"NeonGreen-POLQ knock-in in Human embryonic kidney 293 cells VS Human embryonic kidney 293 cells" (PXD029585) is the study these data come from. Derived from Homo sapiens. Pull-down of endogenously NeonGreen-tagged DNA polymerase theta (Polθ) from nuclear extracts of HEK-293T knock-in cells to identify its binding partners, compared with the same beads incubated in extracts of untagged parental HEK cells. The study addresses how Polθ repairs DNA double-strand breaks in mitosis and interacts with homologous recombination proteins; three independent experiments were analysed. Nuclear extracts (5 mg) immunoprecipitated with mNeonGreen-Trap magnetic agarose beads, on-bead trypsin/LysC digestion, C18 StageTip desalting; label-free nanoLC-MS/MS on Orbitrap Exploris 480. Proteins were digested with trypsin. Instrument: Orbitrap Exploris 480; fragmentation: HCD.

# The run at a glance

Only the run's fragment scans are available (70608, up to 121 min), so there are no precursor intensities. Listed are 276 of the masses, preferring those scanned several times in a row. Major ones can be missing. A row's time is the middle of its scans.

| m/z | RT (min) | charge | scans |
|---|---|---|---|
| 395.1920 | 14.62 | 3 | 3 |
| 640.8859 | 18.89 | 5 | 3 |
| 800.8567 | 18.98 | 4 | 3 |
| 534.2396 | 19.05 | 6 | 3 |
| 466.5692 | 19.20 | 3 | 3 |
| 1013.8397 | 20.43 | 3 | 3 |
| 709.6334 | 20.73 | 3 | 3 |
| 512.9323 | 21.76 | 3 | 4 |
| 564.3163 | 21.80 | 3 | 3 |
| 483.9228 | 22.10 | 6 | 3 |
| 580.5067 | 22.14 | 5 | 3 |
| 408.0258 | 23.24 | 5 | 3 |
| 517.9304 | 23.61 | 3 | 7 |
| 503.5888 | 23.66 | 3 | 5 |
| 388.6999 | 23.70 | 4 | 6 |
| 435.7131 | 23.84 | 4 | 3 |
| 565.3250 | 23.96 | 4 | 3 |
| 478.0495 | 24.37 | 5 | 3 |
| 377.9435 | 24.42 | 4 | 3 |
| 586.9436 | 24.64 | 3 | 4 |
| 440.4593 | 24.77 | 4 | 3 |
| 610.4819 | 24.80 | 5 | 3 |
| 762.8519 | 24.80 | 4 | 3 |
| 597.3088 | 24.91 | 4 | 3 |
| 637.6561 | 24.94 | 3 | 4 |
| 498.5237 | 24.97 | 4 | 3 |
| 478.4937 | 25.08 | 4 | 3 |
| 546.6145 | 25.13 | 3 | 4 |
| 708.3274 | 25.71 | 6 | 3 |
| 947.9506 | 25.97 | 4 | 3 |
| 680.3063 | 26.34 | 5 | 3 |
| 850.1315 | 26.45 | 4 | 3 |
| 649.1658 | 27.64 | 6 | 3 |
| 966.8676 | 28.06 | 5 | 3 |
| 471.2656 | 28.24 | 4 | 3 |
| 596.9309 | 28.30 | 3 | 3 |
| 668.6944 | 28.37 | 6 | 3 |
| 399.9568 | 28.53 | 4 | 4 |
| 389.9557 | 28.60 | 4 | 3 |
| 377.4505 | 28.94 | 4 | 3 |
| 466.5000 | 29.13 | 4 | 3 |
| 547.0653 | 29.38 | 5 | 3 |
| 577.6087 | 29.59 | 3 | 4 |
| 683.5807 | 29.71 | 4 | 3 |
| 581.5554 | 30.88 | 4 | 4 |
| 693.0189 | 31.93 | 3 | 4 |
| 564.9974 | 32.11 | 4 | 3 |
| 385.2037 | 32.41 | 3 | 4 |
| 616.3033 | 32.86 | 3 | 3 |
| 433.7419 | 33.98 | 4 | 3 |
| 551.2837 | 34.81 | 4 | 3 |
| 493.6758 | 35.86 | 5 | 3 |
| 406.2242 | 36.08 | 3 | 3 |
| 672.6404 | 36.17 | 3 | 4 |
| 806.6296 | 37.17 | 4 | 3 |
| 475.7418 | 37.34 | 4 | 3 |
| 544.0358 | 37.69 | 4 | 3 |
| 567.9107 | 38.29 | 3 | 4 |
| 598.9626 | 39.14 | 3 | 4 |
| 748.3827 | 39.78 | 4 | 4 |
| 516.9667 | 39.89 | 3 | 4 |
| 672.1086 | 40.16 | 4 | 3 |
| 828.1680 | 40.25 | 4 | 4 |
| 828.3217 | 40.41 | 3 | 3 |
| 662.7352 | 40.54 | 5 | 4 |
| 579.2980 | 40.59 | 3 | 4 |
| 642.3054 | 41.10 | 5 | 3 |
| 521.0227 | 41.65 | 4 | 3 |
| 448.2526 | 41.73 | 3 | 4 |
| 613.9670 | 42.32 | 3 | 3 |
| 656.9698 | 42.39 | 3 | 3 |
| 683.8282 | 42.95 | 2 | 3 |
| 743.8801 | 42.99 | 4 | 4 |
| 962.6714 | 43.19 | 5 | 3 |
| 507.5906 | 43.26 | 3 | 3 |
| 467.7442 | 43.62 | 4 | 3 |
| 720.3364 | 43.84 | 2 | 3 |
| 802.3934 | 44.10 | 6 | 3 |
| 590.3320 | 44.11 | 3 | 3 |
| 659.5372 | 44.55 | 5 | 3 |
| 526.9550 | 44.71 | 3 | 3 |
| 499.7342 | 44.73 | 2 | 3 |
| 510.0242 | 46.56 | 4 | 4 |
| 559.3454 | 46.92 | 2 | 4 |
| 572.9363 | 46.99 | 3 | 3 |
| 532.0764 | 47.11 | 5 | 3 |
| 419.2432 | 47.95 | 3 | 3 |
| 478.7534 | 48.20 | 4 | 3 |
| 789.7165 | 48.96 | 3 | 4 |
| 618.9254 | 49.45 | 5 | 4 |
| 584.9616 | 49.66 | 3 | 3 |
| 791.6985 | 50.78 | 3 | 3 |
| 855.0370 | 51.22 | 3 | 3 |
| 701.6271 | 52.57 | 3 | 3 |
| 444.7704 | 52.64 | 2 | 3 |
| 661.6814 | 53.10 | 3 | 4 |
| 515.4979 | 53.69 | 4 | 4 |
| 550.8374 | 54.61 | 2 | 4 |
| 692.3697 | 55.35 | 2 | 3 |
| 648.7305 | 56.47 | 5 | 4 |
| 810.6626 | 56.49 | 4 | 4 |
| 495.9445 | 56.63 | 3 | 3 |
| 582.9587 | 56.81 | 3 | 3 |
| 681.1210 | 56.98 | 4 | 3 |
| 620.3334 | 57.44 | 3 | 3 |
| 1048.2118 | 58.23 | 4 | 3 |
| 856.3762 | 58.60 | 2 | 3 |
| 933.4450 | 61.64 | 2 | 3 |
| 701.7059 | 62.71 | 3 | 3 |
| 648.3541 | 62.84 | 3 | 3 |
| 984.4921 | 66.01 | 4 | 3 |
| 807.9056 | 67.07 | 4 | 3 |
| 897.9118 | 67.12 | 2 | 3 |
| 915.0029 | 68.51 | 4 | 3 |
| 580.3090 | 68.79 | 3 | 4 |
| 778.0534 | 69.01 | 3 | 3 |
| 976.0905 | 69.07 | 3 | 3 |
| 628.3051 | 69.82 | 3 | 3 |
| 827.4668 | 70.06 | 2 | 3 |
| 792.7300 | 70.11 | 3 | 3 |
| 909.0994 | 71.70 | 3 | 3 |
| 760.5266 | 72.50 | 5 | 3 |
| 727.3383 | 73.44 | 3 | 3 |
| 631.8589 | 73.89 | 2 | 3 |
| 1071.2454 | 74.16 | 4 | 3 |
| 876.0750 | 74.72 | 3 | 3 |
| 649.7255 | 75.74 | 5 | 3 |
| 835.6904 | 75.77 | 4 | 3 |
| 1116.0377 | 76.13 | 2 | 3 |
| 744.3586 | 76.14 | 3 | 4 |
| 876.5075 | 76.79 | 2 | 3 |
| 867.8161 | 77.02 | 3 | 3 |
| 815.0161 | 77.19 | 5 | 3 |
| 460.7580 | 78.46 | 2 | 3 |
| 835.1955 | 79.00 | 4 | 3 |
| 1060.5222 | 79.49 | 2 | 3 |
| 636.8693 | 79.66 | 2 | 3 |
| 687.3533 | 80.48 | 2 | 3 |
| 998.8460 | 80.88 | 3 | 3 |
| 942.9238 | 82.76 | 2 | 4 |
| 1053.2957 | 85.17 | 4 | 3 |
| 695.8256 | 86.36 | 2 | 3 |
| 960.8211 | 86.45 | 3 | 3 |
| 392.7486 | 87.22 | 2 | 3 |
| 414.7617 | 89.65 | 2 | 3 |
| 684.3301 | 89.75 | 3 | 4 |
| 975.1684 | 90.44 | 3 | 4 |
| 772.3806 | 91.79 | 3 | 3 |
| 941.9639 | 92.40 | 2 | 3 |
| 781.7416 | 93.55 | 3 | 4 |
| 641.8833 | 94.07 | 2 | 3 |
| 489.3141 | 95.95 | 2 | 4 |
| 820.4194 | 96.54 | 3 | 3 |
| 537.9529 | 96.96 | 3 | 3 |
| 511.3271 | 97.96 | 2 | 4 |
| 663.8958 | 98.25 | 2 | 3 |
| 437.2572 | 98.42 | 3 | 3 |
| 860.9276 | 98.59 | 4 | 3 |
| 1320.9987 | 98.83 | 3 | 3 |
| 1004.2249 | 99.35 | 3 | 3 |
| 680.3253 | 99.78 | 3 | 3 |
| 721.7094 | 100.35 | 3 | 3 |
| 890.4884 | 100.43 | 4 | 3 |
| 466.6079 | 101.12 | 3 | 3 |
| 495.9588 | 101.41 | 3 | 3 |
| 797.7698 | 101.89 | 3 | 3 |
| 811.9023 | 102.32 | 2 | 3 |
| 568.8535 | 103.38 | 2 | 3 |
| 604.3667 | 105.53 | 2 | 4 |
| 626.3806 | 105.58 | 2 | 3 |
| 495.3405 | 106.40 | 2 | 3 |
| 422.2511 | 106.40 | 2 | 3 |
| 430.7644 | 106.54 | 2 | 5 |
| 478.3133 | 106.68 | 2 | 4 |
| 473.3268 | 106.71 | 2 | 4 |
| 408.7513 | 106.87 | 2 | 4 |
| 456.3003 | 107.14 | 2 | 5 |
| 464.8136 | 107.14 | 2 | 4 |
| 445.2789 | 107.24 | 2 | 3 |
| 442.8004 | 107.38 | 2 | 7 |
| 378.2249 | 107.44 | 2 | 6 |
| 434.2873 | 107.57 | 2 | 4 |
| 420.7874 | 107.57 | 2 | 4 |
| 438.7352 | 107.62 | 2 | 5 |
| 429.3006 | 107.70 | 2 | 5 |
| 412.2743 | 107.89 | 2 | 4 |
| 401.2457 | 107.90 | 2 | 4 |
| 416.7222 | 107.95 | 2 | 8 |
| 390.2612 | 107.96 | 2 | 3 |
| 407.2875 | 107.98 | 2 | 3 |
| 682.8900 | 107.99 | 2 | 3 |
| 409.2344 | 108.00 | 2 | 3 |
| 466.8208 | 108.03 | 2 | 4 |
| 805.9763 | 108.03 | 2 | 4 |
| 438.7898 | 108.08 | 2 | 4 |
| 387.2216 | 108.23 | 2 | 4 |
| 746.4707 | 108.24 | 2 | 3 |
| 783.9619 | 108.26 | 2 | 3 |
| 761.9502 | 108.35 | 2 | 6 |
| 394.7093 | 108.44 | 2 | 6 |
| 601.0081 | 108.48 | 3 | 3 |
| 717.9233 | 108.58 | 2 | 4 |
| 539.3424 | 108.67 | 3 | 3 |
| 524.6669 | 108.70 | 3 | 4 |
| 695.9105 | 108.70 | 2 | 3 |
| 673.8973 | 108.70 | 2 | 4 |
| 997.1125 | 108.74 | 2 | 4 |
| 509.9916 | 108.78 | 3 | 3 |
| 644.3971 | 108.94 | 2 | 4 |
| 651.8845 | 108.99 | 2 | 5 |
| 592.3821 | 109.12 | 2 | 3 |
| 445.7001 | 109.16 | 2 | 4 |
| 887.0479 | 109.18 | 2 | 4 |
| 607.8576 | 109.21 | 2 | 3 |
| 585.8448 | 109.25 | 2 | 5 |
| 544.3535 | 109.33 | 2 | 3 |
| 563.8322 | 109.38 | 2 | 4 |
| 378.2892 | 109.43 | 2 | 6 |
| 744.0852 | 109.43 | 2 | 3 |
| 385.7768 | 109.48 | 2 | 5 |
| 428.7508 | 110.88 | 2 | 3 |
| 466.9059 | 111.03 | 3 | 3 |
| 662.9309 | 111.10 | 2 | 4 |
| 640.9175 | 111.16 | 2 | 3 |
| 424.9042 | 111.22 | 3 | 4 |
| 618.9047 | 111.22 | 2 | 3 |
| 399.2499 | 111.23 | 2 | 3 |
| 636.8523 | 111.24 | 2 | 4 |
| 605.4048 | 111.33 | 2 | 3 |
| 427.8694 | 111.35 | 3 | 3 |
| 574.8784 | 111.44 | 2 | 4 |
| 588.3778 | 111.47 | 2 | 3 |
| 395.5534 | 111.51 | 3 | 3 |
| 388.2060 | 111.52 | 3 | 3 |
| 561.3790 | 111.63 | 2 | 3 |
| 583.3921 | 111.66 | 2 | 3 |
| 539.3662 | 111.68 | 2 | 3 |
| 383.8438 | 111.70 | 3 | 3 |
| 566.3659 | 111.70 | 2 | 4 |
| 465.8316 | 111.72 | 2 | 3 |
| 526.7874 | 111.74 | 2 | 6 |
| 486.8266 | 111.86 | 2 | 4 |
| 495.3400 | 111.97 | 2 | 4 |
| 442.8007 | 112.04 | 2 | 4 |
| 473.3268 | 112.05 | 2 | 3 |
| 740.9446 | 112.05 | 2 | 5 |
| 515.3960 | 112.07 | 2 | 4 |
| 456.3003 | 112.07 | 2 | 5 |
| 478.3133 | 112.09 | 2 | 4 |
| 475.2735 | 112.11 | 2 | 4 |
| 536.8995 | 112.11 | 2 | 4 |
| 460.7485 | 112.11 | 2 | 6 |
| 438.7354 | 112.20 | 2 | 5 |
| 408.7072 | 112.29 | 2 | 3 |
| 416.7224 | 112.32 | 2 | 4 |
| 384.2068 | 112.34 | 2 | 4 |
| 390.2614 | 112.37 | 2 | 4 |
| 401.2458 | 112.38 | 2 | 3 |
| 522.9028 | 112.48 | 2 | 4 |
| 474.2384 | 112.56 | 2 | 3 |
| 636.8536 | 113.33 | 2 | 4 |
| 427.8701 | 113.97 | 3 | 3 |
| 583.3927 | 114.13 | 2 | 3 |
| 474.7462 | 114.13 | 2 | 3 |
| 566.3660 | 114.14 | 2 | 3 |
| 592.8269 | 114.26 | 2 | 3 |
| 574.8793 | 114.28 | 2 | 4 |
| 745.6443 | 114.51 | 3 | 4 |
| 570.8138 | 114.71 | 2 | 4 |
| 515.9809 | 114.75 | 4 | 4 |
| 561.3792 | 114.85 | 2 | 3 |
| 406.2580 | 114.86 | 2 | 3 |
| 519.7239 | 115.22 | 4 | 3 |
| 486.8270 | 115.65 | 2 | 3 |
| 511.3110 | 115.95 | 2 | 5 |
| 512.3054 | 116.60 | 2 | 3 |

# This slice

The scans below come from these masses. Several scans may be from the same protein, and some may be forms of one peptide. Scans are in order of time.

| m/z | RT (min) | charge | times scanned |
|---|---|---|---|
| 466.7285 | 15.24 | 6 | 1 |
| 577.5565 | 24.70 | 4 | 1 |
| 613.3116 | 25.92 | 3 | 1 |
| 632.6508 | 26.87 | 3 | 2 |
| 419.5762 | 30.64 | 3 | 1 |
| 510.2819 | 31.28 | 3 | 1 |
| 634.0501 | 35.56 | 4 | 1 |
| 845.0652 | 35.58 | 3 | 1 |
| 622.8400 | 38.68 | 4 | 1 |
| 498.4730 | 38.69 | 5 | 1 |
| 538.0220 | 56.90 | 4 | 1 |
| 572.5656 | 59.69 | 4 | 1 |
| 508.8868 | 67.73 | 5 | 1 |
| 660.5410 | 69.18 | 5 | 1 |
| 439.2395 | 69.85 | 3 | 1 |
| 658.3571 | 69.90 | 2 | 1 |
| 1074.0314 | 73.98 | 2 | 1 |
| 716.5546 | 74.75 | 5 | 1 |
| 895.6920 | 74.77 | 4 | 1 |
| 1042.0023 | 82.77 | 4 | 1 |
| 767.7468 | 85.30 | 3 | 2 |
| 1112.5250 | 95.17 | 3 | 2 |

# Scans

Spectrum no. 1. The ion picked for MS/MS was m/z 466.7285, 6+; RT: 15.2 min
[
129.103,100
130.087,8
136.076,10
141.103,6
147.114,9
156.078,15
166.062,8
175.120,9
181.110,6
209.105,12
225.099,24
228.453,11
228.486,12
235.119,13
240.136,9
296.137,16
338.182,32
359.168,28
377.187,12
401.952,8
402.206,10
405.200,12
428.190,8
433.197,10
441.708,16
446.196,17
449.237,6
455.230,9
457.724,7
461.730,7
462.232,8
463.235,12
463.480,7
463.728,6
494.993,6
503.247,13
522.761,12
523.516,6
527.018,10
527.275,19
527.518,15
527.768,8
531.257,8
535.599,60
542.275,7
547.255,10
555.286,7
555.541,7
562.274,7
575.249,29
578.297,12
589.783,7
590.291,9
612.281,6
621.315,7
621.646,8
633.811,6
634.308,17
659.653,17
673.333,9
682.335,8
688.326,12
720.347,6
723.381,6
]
Leading candidate: SHAHPGCLKEPHHPAQTGHVSHSSQK as its M+1 isotope (prob. 90%)
Assigned peaks:
ion	m/z
y1 +K	147.114
y4 +SSQ	449.237
y6 +SH	673.333
y8++ +HV	455.230
y12++	633.811
y13++ +P	682.335
b2 +SH	225.099
b3 +A	296.137
b4 +H	433.197
y1-H2O	129.103
y1-NH3	130.087
y11-NH3++	589.783
b9-NH3++	457.724
a4	405.200
prec-NH3^6	463.728
y12++ 13C	634.308

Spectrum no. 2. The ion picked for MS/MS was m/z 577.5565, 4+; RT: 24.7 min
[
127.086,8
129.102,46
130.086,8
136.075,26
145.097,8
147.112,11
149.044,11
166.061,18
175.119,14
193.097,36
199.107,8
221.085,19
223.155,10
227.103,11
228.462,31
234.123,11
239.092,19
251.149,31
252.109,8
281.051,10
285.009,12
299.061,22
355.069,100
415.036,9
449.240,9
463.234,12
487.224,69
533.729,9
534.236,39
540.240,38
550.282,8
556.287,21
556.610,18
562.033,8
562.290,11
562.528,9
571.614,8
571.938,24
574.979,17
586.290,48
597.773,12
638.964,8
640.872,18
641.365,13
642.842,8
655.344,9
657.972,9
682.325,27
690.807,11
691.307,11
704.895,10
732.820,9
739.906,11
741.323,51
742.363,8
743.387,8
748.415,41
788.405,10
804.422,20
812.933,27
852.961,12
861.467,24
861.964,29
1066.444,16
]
Leading candidate: RNTDVPESQQNFHRPVKVR (prob. 90%)
Assigned peaks:
ion	m/z
y1 +R	175.119
y10++	640.872
y11++ +Q	704.895
y12++ +S	748.415
y13++ +E	812.933
y14++ +P	861.467
b4	487.224
b5 +V	586.290
y12-NH3++	739.906
y13-NH3++	804.422
y14-NH3++	852.961
y14++ 13C	861.964

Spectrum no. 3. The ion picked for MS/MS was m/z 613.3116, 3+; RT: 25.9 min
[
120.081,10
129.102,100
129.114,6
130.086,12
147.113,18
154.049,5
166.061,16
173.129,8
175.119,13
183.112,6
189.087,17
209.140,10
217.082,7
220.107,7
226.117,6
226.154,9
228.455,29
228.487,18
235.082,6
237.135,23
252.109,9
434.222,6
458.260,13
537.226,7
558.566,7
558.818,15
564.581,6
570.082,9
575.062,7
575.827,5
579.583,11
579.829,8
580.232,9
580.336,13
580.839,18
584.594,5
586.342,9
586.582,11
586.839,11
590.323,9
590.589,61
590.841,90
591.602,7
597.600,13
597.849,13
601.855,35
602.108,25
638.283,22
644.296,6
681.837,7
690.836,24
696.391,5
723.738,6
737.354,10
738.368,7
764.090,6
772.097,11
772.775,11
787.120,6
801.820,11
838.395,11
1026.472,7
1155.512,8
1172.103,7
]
Leading candidate: SEKIPKESTTVTCTGEK (prob. 99%)
Assigned peaks:
ion	m/z
y1 +K	147.113
y4 +TGE	434.222
y5 +C	537.226
y6 +T	638.283
y7 +V	737.354
y8 +T	838.395
y10 +ST	1026.472
y11 +E	1155.512
y13++ +PK	690.836
b2 +SE	217.082
b4 +KI	458.260
y1-H2O	129.102
y1-NH3	130.086
y13-H2O++	681.837
y14-H2O++	738.368
a2	189.087

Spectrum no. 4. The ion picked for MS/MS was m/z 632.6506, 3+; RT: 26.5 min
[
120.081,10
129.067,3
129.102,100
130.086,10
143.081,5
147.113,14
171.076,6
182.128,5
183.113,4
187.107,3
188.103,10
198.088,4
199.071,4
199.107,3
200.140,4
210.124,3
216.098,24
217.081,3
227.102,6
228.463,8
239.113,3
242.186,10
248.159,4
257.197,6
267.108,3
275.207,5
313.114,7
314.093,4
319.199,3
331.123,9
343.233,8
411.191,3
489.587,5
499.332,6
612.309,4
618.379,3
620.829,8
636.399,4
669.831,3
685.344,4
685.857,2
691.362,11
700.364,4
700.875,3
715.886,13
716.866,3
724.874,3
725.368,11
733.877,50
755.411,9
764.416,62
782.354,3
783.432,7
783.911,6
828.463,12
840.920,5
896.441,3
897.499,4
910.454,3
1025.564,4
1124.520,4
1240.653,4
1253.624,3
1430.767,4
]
Leading candidate: NTDVPESQQNFHRPVK (prob. 99%)
Assigned peaks:
ion	m/z
y1 +K	147.113
y3 +PV	343.233
y4 +R	499.332
y5 +H	636.399
y7 +NF	897.499
y8 +Q	1025.564
y10 +SQ	1240.653
y10++	620.829
y11++ +E	685.344
y12++ +P	733.877
y14++ +DV	840.920
b2 +NT	216.098
b3 +D	331.123
y1-H2O	129.102
y1-NH3	130.086
y10-NH3++	612.309
y12-H2O++	724.874
y12-NH3++	725.368
b2-H2O	198.088
b2-NH3	199.071
b3-H2O	313.114
b3-NH3	314.093
a2	188.103
Imm-F	120.081

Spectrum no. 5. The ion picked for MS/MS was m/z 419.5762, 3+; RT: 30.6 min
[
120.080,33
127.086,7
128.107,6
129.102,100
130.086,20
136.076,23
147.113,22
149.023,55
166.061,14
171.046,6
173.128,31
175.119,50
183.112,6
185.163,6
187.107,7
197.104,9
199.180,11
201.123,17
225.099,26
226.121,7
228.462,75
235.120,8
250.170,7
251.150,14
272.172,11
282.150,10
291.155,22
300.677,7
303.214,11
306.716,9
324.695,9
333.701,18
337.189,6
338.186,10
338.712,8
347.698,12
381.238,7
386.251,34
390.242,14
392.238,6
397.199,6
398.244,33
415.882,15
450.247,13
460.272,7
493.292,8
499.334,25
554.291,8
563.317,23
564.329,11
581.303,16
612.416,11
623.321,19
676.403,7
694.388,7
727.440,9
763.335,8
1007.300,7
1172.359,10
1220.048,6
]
Leading candidate: HSLKDILM[Oxidation]KR (prob. 99%)
Assigned peaks:
ion	m/z
y1 +R	175.119
y2 +K	303.214
y3 +M[Oxidation]	450.247
y5++ +IL	338.712
y7++ +KD	460.272
b2 +HS	225.099
b3 +L	338.186
b5 +KD	581.303
b5++	291.155
b6 +I	694.388
b6++	347.698
y3-CH4SO	386.251
y4-CH4SO	499.334
y5-CH4SO	612.416
y6-CH4SO	727.440
b5-H2O++	282.150
a2	197.104
prec-CH4SO+++	398.244

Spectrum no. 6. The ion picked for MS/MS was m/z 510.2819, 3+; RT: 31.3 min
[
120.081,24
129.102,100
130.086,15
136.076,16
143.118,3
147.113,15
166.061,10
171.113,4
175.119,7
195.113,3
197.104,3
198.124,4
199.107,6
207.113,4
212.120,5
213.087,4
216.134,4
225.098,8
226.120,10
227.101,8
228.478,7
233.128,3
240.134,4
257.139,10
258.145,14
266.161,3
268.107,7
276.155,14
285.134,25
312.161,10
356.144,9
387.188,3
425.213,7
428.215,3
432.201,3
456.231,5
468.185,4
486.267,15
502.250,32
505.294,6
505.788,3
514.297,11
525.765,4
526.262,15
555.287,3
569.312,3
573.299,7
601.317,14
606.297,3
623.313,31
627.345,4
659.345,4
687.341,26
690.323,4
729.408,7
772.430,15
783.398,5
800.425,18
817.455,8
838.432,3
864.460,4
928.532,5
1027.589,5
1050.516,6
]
Leading candidate: RLTDSNLKVPEEK (prob. 99%)
Assigned peaks:
ion	m/z
y1 +K	147.113
y2 +E	276.155
y4 +PE	502.250
y5 +V	601.317
y6 +K	729.408
b4	486.267
b5 +S	573.299
b6 +N	687.341
b7 +L	800.425
b9 +KV	1027.589
b9++	514.297
b11++ +PE	627.345
y1-H2O	129.102
y1-NH3	130.086
y2-H2O	258.145
y3-H2O	387.188
b5-H2O	555.287
b7-NH3	783.398
b9-H2O++	505.294
b9-NH3++	505.788
a6	659.345
a7	772.430
PEE internal	356.144
Another precursor seems to contribute: FHFSDKPQPDSKPTYSR, charge 4, m/z 510.00; its peaks: y1 175.119, b2 285.134, y3 425.213, b3 432.201, y4 526.262, y5 623.313, y9 1050.516

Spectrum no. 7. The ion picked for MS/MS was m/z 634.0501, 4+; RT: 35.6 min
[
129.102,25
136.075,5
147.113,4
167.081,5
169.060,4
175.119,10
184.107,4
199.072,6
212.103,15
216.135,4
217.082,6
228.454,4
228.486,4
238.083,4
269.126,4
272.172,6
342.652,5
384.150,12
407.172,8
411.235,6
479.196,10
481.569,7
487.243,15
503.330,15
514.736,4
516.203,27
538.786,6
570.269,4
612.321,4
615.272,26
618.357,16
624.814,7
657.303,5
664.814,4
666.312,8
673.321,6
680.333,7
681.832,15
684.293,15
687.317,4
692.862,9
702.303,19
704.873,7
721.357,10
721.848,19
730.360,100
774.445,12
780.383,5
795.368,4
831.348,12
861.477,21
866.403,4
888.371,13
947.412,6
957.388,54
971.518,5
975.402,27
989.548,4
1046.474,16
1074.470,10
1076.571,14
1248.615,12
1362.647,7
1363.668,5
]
Leading candidate: RDEDVSEGSVPNGDSQSGVDSLRK (prob. 99%)
Assigned peaks:
ion	m/z
y1 +K	147.113
y4 +SLR	503.330
y5 +D	618.357
y7 +GV	774.445
y8 +S	861.477
y9 +Q	989.548
y10 +S	1076.571
y10++	538.786
y12 +GD	1248.615
y12++	624.814
y13 +N	1362.647
y13++	681.832
y14++ +P	730.360
y14+++	487.243
b4	516.203
b5 +V	615.272
b6 +S	702.303
b7 +E	831.348
b8 +G	888.371
b9 +S	975.402
b10 +V	1074.470
y1-H2O	129.102
y9-H2O	971.518
y14-H2O++	721.357
y14-NH3++	721.848
b3-NH3	384.150
b6-H2O	684.293
b6-H2O++	342.652
b7-H2O++	407.172
b9-H2O	957.388
b9-H2O++	479.196
a9	947.412
a10	1046.474
PN-CO internal	184.107
SE-H2O internal	199.072
PN internal	212.103
SE internal	217.082
PNG internal	269.126

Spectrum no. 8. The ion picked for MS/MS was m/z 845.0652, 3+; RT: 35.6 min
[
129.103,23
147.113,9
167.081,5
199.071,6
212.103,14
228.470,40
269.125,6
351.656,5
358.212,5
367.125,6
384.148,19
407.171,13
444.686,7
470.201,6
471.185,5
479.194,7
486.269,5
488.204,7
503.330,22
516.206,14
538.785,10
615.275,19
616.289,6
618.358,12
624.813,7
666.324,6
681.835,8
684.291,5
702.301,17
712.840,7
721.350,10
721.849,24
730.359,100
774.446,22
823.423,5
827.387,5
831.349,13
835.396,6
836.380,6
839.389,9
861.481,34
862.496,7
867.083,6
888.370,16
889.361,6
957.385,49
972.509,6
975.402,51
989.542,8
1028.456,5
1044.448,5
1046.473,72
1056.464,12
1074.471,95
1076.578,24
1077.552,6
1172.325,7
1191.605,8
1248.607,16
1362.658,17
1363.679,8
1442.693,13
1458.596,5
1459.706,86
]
The same neutral mass as scan 7, at another charge and at about the same time. Shared peaks include that scan's y9, y10, y10++, y12, y12++, y13, y13++ and y14++.
Leading candidate: RDEDVSEGSVPNGDSQSGVDSLRK (prob. 99%)
Assigned peaks:
ion	m/z
y1 +K	147.113
y4 +SLR	503.330
y5 +D	618.358
y7 +GV	774.446
y8 +S	861.481
y9 +Q	989.542
y10 +S	1076.578
y10++	538.785
y11 +D	1191.605
y12 +G	1248.607
y12++	624.813
y13 +N	1362.658
y13++	681.835
y14 +P	1459.706
y14++	730.359
b4	516.206
b5 +V	615.275
b6 +S	702.301
b6++	351.656
b7 +E	831.349
b8 +G	888.370
b8++	444.686
b9 +S	975.402
b9++	488.204
b10 +V	1074.471
y1-H2O	129.103
y9-NH3	972.509
y9-H2O++	486.269
y14-NH3	1442.693
y14-H2O++	721.350
y14-NH3++	721.849
b3-NH3	384.148
b6-H2O	684.291
b7-H2O++	407.171
b9-H2O	957.385
b9-H2O++	479.194
b10-H2O	1056.464
a10	1046.473
prec-NH3+++	839.389
PN internal	212.103
PNG internal	269.125
PNGDS internal	471.185

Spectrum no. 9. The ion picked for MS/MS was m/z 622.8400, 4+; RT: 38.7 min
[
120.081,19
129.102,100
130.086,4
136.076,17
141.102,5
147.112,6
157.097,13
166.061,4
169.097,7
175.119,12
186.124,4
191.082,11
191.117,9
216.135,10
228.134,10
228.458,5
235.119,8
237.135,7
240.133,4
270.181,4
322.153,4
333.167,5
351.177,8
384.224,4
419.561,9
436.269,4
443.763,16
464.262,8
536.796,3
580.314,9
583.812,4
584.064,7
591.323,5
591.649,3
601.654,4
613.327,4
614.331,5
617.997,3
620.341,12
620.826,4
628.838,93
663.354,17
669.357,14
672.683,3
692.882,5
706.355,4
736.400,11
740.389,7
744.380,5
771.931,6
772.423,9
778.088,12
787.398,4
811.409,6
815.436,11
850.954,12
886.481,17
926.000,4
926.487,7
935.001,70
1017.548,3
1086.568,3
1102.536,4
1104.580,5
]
Leading candidate: GVLNVHPAASASKPSADQIRQSVR (prob. 99%)
Assigned peaks:
ion	m/z
y1 +R	175.119
y7++	443.763
y9++ +AD	536.796
y10++ +S	580.314
y11++ +P	628.838
y11+++	419.561
y12++ +K	692.882
y13++ +S	736.400
y15++ +SA	815.436
y16++ +A	850.954
y17++ +A	886.481
y17+++	591.323
y18++ +P	935.001
y19+++ +H	669.357
y21+++ +NV	740.389
y22+++ +L	778.088
b2 +GV	157.097
b3 +L	270.181
b4 +N	384.224
b11	1017.548
b12 +S	1104.580
y18-H2O++	926.000
y18-NH3++	926.487
b12-H2O	1086.568
a2	129.102
PA-CO internal	141.102
PA internal	169.097
SK internal	216.135
LN internal	228.134
HP internal	235.119
VH internal	237.135
PAA internal	240.133
NVH internal	351.177
LNVH internal	464.262

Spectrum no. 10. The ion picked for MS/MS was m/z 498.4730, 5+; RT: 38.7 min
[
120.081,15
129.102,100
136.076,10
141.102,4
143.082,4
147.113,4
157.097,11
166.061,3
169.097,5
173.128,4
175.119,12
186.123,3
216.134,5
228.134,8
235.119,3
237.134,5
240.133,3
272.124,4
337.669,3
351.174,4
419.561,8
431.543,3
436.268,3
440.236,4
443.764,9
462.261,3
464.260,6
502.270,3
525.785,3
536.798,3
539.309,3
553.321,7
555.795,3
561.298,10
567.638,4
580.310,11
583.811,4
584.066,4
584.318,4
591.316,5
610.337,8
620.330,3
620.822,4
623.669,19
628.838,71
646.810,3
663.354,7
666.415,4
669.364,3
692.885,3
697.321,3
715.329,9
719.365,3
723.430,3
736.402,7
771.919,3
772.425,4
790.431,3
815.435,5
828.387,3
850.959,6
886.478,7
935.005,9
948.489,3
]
The same neutral mass as scan 9, at another charge and at about the same time. The peaks in common include that scan's y11+++, y12++, y13++, y15++, y16++, y17++, y17+++ and y18++.
Leading candidate: GVLNVHPAASASKPSADQIRQSVR (prob. 99%)
Assigned peaks:
ion	m/z
y1 +R	175.119
y7++	443.764
y9++ +AD	536.798
y10++ +S	580.310
y11++ +P	628.838
y11+++	419.561
y12++ +K	692.885
y12+++	462.261
y13++ +S	736.402
y14++ +A	771.919
y15++ +S	815.435
y16++ +A	850.959
y16+++	567.638
y17++ +A	886.478
y17+++	591.316
y18++ +P	935.005
y18+++	623.669
b2 +GV	157.097
y11-NH3++	620.330
a2	129.102
PA-CO internal	141.102
AA internal	143.082
PA internal	169.097
SK internal	216.134
LN internal	228.134
HP internal	235.119
VH internal	237.134
PAA internal	240.133
NVH internal	351.174
LNVH internal	464.260
y14++ 13C	772.425

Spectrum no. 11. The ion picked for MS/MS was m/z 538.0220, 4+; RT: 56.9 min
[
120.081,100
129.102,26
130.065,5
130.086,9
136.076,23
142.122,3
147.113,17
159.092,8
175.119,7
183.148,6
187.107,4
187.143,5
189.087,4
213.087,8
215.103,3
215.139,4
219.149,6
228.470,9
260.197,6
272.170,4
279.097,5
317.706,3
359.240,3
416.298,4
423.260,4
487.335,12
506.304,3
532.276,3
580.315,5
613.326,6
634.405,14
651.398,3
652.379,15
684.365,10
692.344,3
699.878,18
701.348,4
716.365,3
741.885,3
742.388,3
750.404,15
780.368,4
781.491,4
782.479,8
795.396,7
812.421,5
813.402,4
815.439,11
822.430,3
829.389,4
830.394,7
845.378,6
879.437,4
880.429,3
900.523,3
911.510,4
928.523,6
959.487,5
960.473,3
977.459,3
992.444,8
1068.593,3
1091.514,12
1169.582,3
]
Leading candidate: VFERPSYPDVFQASEHIK (prob. 99%)
Assigned peaks:
ion	m/z
y1 +K	147.113
y2 +I	260.197
y5 +SEH	613.326
y6 +A	684.365
y7 +Q	812.421
y8 +F	959.487
b6	716.365
b7 +Y	879.437
b9 +PD	1091.514
y1-H2O	129.102
y1-NH3	130.086
y7-NH3	795.396
a2	219.149
DV-CO internal	187.107
PD internal	213.087
DV internal	215.103
Imm-F	120.081
Imm-Y	136.076
Another precursor seems to contribute: KVDVEEEFFALRK, charge 3, m/z 537.29; its peaks: y3 416.298, y4 487.335, y5 634.405, b7 829.389

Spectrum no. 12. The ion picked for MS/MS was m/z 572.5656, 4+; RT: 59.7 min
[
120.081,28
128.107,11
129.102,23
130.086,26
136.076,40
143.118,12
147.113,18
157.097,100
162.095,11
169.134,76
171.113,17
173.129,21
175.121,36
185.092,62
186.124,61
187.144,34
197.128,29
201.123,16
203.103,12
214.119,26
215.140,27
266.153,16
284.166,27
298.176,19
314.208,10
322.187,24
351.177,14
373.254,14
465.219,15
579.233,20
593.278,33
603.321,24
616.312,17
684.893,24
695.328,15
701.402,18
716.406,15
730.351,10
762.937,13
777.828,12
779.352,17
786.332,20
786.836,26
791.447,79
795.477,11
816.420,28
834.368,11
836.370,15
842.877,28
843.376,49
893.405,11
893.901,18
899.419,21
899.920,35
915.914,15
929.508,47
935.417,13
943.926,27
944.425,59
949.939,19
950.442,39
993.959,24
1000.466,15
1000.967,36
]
Leading candidate: HGGVNQLGGVFVNGRPLPDVVR (prob. 90%)
Assigned peaks:
ion	m/z
y1 +R	175.121
y3 +VV	373.254
y7	795.477
y12++	684.893
y14++ +GV	762.937
y15++ +G	791.447
b4	351.177
b5 +N	465.219
b6 +Q	593.278
y5-H2O++	284.166
Imm-F	120.081

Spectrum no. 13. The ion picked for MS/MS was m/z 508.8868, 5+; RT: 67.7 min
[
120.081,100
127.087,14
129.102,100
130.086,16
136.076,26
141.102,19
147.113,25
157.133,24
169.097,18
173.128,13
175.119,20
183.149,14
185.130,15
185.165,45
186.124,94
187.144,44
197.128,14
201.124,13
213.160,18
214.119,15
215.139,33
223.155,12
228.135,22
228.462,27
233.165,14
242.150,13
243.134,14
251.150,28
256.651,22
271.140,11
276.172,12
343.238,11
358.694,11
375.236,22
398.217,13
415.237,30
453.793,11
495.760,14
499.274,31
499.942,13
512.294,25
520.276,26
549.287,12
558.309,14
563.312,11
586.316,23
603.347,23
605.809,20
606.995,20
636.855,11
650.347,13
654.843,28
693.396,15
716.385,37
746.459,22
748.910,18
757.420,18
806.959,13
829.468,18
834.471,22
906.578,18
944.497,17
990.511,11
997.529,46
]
Leading candidate: KTLQDQTLVQIFKPLTHSLSDK (prob. 90%)
Assigned peaks:
ion	m/z
y1 +K	147.113
y5	549.287
y9	997.529
y9++	499.274
y10++ +K	563.312
y11++ +F	636.855
y12++ +I	693.396
y13++ +Q	757.420
y14++ +V	806.959
b3 +KTL	343.238
b5 +QD	586.316
y1-H2O	129.102
y1-NH3	130.086
y13-NH3++	748.910
Imm-F	120.081

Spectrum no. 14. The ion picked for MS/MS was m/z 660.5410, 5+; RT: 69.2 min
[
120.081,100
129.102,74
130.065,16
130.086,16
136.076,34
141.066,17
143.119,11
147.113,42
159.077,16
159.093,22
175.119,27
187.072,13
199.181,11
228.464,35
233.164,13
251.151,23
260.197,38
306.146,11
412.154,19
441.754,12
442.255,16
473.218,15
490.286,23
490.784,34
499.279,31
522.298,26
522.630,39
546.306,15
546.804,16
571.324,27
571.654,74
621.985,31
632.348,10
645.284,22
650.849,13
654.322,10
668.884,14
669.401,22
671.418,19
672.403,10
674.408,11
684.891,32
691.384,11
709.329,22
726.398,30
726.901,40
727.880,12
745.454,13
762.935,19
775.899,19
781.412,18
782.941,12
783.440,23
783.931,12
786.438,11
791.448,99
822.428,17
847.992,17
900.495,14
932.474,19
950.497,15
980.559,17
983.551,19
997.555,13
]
Leading candidate: ADPFSAMHPGHGGVNQLGGVFVNGRPLPDVVR as its M+1 isotope (prob. 60%); none of these (prob. 40%)
Assigned peaks:
ion	m/z
y1 +R	175.119
y12++	684.891
y14++ +GV	762.935
y15++ +G	791.448
y16++ +L	847.992
b2 +AD	187.072
y15-NH3++	782.941
a2	159.077
FSA internal	306.146
Imm-F	120.081
y15-NH3++ 13C	783.440

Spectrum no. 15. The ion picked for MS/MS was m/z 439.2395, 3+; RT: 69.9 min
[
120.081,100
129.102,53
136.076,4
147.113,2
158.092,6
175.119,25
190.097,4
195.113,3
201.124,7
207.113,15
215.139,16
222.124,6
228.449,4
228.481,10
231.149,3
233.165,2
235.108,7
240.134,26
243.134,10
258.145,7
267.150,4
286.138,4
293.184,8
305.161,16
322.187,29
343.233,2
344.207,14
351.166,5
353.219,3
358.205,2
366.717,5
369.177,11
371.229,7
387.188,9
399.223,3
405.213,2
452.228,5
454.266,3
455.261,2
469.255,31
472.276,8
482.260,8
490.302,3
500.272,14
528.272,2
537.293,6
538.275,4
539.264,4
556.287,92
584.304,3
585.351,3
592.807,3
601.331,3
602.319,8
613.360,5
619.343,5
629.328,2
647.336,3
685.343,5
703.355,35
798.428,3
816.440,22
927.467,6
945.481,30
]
Leading candidate: IEKELFSFFR (prob. 99%)
Assigned peaks:
ion	m/z
y1 +R	175.119
y2 +F	322.187
y3 +F	469.255
y4 +S	556.287
y5 +F	703.355
y6 +L	816.440
y7 +E	945.481
y8++ +K	537.293
b2 +IE	243.134
b3 +K	371.229
b4 +E	500.272
b5 +L	613.360
y1-NH3	158.092
y2-NH3	305.161
y3-NH3	452.228
y4-H2O	538.275
y4-NH3	539.264
y5-H2O	685.343
y6-H2O	798.428
y7-H2O	927.467
y9-H2O++	592.807
b3-H2O	353.219
b4-H2O	482.260
a2	215.139
a3	343.233
a4	472.276
FS-CO internal	207.113
FS internal	235.108
EK-H2O internal	240.134
EK internal	258.145
EKE-H2O internal	369.177
EKE internal	387.188
Imm-F	120.081

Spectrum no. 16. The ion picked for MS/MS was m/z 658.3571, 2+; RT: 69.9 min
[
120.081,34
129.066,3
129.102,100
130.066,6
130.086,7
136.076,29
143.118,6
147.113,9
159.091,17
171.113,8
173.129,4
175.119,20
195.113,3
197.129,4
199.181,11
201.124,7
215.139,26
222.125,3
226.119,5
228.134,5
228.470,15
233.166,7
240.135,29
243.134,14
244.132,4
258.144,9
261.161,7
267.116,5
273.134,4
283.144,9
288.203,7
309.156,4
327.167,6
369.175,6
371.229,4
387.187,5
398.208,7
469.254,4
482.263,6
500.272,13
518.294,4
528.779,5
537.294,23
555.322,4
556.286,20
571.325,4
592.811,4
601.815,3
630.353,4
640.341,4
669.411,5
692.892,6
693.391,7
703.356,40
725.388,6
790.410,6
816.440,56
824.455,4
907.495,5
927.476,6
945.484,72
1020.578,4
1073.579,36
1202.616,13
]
Same neutral mass as scan 15, in a different charge state and at about the same time. Shared peaks include scan 15's b4, y1, y3, y4, y5, y6, y7 and y8++.
Leading candidate: IEKELFSFFR (prob. 99%)
Assigned peaks:
ion	m/z
y1 +R	175.119
y3 +FF	469.254
y4 +S	556.286
y5 +F	703.356
y6 +L	816.440
y7 +E	945.484
y8 +K	1073.579
y8++	537.294
y9 +E	1202.616
y9++	601.815
b2 +IE	243.134
b3 +K	371.229
b4 +E	500.272
y7-H2O	927.476
y8-NH3++	528.779
y9-H2O++	592.811
b4-H2O	482.263
a2	215.139
LF-CO internal	233.166
EK-H2O internal	240.135
EK internal	258.144
LF internal	261.161
EKE-H2O internal	369.175
EKE internal	387.187
KELF internal	518.294
Imm-F	120.081

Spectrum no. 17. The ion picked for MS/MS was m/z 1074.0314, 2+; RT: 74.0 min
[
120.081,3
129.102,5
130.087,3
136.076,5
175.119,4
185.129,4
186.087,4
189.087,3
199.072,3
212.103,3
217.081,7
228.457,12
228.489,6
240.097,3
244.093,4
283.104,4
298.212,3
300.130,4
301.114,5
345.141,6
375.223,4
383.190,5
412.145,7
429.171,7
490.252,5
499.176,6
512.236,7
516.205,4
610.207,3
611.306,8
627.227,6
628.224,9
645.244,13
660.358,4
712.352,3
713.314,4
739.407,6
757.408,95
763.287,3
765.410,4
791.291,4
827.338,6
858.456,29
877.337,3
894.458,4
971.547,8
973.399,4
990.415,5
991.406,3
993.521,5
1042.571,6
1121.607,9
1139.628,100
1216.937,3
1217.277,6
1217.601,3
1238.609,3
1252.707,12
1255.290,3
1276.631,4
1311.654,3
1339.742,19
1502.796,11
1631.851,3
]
Leading candidate: SEQGNEYSLPALTPGLDEVK (prob. 99%)
Assigned peaks:
ion	m/z
y3 +EVK	375.223
y4 +D	490.252
y6 +GL	660.358
y7 +P	757.408
y8 +T	858.456
y9 +L	971.547
y10 +A	1042.571
y11 +P	1139.628
y12 +L	1252.707
y13 +S	1339.742
y14 +Y	1502.796
y15 +E	1631.851
b2 +SE	217.081
b3 +Q	345.141
b5 +GN	516.205
b6 +E	645.244
y1-H2O	129.102
y1-NH3	130.087
y7-H2O	739.407
y11-H2O	1121.607
b2-H2O	199.072
b5-NH3	499.176
b6-H2O	627.227
b6-NH3	628.224
b7-NH3	791.291
b8-H2O	877.337
b9-H2O	990.415
b9-NH3	991.406
a2	189.087
AL internal	185.129
QG internal	186.087
NE internal	244.093
GNE-H2O internal	283.104
QGN internal	300.130
GNE internal	301.114
PGLD internal	383.190
EQGN internal	429.171
PGLDE internal	512.236
PGLDEV internal	611.306
Imm-Y	136.076

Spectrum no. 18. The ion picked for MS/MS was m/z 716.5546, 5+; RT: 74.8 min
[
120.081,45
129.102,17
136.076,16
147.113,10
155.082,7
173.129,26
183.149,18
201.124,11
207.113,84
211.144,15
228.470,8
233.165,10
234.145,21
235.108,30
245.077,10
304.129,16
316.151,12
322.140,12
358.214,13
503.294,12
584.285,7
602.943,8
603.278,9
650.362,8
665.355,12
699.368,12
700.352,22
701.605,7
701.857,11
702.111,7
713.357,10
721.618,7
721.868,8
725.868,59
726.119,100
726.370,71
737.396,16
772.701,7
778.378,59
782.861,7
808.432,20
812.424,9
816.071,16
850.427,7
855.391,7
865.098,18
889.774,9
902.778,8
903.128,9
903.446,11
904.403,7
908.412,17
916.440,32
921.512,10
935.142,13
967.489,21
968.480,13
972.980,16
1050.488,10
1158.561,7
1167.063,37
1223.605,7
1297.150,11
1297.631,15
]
Leading candidate: SFSLDEPPLFIPDNIATIRREGSDHSSSFESK (prob. 90%)
Assigned peaks:
ion	m/z
y1 +K	147.113
y2 +S	234.145
y8	908.412
y21++	1167.063
y21+++	778.378
y22++ +I	1223.605
y22+++	816.071
y23++ +F	1297.150
y23+++	865.098
y25+++ +PL	935.142
y26+++ +P	967.489
b2 +SF	235.108
b3 +S	322.140
y1-H2O	129.102
b3-H2O	304.129
b8-H2O	855.391
b9-H2O	968.480
a2	207.113
SLD internal	316.151
PLF internal	358.214
Imm-F	120.081
Another precursor seems to contribute: GPLPLSSQHRGDADQASNILASFGLSAR, charge 4, m/z 717.12; its peaks: b2 155.082, y5 503.294, y6 650.362, y7 737.396, y8 808.432, y9 921.512

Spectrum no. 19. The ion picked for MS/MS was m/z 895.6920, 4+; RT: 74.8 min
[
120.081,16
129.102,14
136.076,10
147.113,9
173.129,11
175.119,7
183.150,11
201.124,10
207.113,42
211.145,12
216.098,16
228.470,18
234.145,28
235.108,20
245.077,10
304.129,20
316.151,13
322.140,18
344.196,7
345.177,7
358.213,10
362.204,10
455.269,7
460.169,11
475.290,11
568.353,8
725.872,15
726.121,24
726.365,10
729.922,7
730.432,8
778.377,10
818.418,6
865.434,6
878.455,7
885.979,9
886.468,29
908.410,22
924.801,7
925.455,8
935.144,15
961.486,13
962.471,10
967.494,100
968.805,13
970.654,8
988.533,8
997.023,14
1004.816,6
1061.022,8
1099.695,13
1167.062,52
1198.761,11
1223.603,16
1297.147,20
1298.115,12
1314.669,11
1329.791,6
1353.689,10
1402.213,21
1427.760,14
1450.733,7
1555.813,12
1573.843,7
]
Leading candidate: SFSLDEPPLFIPDNIATIRREGSDHSSSFESK as its M+1 isotope (prob. 90%)
Assigned peaks:
ion	m/z
y1 +K	147.113
y2 +S	234.145
y8	908.410
y19++	1061.022
y21++ +PD	1167.062
y21+++	778.377
y22++ +I	1223.603
y23++ +F	1297.147
y24++ +L	1353.689
y25++ +P	1402.213
y25+++	935.144
y26++ +P	1450.733
y26+++	967.494
b2 +SF	235.108
b3 +S	322.140
y1-H2O	129.102
y3-H2O	345.177
b3-H2O	304.129
a2	207.113
SL-CO internal	173.129
PL-CO internal	183.150
SL internal	201.124
PL internal	211.145
DE internal	245.077
SLD internal	316.151
PLF internal	358.213
PPLF internal	455.269
PPLFI internal	568.353
Imm-F	120.081

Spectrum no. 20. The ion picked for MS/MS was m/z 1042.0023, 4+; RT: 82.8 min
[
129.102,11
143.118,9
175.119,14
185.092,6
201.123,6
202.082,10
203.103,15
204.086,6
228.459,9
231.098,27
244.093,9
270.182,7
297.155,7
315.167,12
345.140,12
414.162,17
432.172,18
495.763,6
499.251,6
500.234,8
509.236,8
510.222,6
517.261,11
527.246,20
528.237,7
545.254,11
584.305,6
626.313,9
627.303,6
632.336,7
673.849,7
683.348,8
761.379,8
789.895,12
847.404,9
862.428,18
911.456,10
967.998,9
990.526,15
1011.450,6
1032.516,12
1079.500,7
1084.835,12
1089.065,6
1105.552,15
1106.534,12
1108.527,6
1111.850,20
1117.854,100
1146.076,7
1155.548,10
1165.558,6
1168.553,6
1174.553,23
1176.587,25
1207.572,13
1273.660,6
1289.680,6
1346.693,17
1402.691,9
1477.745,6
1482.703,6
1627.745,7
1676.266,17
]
Leading candidate: TENSLVGLP[Oxidation]SCVDEVTECNLE[Dehydrated]LKDTMGIADKTENTLER (prob. 30%); none of these (prob. 70%)
Assigned peaks:
ion	m/z
y1 +R	175.119
y5	632.336
y6 +E	761.379
y7 +T	862.428
y8 +K	990.526
y8++	495.763
y9 +D	1105.552
y10 +A	1176.587
y11 +I	1289.680
y12 +G	1346.693
y12++	673.849
y13 +M	1477.745
y14++ +T	789.895
y15++ +D	847.404
y16++ +K	911.456
y17++ +L	967.998
y30++	1676.266
y30+++	1117.854
y31+++ +L	1155.548
y32+++ +G	1174.553
y33+++ +V	1207.572
b2 +TE	231.098
b3 +N	345.140
b4 +S	432.172
b5 +L	545.254
b4-H2O	414.162
b5-H2O	527.246
b6-H2O	626.313
b6-NH3	627.303
a2	203.103
a5	517.261
SL internal	201.123
NS internal	202.082
EN internal	244.093
LVG internal	270.182
NSL-H2O internal	297.155
NSL internal	315.167

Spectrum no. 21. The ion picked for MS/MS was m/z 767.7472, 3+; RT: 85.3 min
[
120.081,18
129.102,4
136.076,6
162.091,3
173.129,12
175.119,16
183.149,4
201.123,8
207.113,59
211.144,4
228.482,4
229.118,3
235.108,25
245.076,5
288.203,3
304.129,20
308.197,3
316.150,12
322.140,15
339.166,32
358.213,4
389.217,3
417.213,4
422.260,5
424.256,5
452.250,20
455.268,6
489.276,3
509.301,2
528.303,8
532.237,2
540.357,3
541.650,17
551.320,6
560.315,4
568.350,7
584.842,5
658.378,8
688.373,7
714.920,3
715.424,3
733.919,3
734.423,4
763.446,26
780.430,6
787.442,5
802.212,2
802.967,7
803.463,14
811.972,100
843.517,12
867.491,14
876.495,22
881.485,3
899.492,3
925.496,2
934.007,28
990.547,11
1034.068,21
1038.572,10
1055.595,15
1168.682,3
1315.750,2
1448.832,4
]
Against scan 18, the neutral mass is about 1277.52 Da lighter. Recurring here: scan 18's b2 and b3. Shifted by that mass, divided by the ion's charge: that scan's y21++ to 528.303 (y9++ here), y22++ to 584.842 (y10++ here), y23++ to 658.378 (y11++ here).
Leading candidate: SFSLDEPPLFIPDNIATIRR (prob. 99%)
Assigned peaks:
ion	m/z
y1 +R	175.119
y7	843.517
y7++	422.260
y9 +PD	1055.595
y9++	528.303
y10 +I	1168.682
y10++	584.842
y11 +F	1315.750
y11++	658.378
y12++ +L	714.920
y13++ +P	763.446
y14++ +P	811.972
y15++ +E	876.495
y16++ +D	934.007
y17++ +L	990.547
y18++ +S	1034.068
b2 +SF	235.108
b3 +S	322.140
y9-NH3	1038.572
y14-H2O++	802.967
y14-NH3++	803.463
y15-H2O++	867.491
y16-NH3++	925.496
b3-H2O	304.129
b4-H2O	417.213
b5-H2O	532.237
a2	207.113
SL-CO internal	173.129
PL-CO internal	183.149
SL internal	201.123
PL internal	211.144
LD internal	229.118
DE internal	245.076
PPL internal	308.197
SLD internal	316.150
PLF internal	358.213
PPLF internal	455.268
PPLFI internal	568.350
Imm-F	120.081
y12++ 13C	715.424

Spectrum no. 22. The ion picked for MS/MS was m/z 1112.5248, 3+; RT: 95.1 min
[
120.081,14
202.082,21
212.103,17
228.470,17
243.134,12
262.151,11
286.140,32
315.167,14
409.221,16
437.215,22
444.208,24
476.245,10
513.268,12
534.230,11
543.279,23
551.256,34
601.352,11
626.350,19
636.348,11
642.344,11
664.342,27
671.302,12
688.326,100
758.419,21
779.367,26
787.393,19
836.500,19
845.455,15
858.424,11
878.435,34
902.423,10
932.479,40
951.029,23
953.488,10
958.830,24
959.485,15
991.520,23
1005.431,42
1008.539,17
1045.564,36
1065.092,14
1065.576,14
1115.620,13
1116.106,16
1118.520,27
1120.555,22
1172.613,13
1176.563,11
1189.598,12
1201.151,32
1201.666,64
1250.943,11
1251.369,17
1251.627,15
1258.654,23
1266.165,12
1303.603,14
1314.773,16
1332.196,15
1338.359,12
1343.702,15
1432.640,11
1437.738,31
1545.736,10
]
Leading candidate: SNLEVVDTSTFGPESNILENAICDVPDQNSK (prob. 99%)
Assigned peaks:
ion	m/z
y4	476.245
y6 +PD	688.326
y7 +V	787.393
y8 +D	902.423
y9 +C	1005.431
y10 +I	1118.520
y12 +NA	1303.603
y13 +E	1432.640
y14 +L	1545.736
b2 +SN	202.082
b3 +L	315.167
b4 +E	444.208
b5 +V	543.279
b6 +V	642.344
b8 +DT	858.424
y6-NH3	671.302
y10-NH3++	551.256
Imm-F	120.081

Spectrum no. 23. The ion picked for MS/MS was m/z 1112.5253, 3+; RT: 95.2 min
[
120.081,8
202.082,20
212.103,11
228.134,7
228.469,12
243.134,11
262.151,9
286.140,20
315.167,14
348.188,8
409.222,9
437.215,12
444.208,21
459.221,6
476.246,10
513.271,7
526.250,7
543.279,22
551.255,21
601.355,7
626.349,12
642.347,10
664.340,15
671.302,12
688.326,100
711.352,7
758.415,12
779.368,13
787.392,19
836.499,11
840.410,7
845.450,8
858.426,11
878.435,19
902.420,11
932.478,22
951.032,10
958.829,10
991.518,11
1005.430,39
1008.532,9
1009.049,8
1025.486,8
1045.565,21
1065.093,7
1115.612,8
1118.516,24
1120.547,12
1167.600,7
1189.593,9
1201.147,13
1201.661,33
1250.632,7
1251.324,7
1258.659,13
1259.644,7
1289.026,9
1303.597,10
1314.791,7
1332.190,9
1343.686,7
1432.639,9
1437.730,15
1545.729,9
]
Same precursor as scan 22 and at about the same time. Recurring here: scan 22's y6, y7, y8, y9, y10, y12, y13 and y14.
Leading candidate: SNLEVVDTSTFGPESNILENAICDVPDQNSK (prob. 99%)
Assigned peaks:
ion	m/z
y3 +NSK	348.188
y4 +Q	476.246
y6 +PD	688.326
y7 +V	787.392
y8 +D	902.420
y9 +C	1005.430
y10 +I	1118.516
y12 +NA	1303.597
y13 +E	1432.639
y14 +L	1545.729
b2 +SN	202.082
b3 +L	315.167
b4 +E	444.208
b5 +V	543.279
b6 +V	642.347
b8 +DT	858.426
y4-NH3	459.221
y6-NH3	671.302
y10-NH3++	551.255
b5-NH3	526.250
b8-H2O	840.410
NL internal	228.134
LE internal	243.134
Imm-F	120.081

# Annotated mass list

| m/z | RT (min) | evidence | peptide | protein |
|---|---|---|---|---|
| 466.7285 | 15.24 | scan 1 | SHAHPGCLKEPHHPAQTGHVSHSSQK as its M+1 isotope | PHF3 |
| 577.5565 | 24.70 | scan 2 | RNTDVPESQQNFHRPVKVR | PHF3 |
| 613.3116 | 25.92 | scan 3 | SEKIPKESTTVTCTGEK | PHF3 |
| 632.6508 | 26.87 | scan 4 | NTDVPESQQNFHRPVK | PHF3 |
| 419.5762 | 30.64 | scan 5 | HSLKDILM[Oxidation]KR | PHF3 |
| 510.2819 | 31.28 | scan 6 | RLTDSNLKVPEEK | PHF3 |
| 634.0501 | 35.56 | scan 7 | RDEDVSEGSVPNGDSQSGVDSLRK | a variant or close relative of PAX2 |
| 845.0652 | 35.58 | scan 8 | RDEDVSEGSVPNGDSQSGVDSLRK | a variant or close relative of PAX2 |
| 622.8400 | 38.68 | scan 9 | GVLNVHPAASASKPSADQIRQSVR | PHF3 |
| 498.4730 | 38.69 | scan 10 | GVLNVHPAASASKPSADQIRQSVR | PHF3 |
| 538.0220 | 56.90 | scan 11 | VFERPSYPDVFQASEHIK | PAX2 |
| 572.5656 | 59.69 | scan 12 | HGGVNQLGGVFVNGRPLPDVVR | PAX2 (or a close relative) |
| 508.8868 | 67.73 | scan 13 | KTLQDQTLVQIFKPLTHSLSDK | PHF3 |
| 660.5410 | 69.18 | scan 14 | ADPFSAMHPGHGGVNQLGGVFVNGRPLPDVVR as its M+1 isotope (uncertain) | PAX2, if the peptide is right |
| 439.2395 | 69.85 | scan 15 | IEKELFSFFR | PHF3 |
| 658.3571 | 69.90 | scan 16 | IEKELFSFFR | PHF3 |
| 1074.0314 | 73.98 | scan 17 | SEQGNEYSLPALTPGLDEVK | PAX2 |
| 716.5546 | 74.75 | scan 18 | SFSLDEPPLFIPDNIATIRREGSDHSSSFESK | PHF3 |
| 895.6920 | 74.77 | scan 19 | SFSLDEPPLFIPDNIATIRREGSDHSSSFESK as its M+1 isotope | PHF3 |
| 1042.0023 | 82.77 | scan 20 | TENSLVGLP[Oxidation]SCVDEVTECNLE[Dehydrated]LKDTMGIADKTENTLER (only a guess) | PHF3, if the peptide is right |
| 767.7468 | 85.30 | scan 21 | SFSLDEPPLFIPDNIATIRR | PHF3 |
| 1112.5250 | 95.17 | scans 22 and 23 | SNLEVVDTSTFGPESNILENAICDVPDQNSK | PHF3 |

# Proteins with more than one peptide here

- Scans 1, 2, 3, 4, 5, 6, 9, 10, 13, 15, 16, 18, 19, 21, 22 and 23: 12 peptides of PHD finger protein 3 (PHF3, Q92576). These scans cover residues 419-449, 530-548, 578-625, 680-711, 873-889, 909-954 and 962-971 of its 2039 residues. Scan 20 may belong here too.
- Scans 7, 8, 11, 12 and 17: 4 peptides of Paired box protein Pax-2 (PAX2, Q02962) or of its close relatives. Scan 14 may belong here too.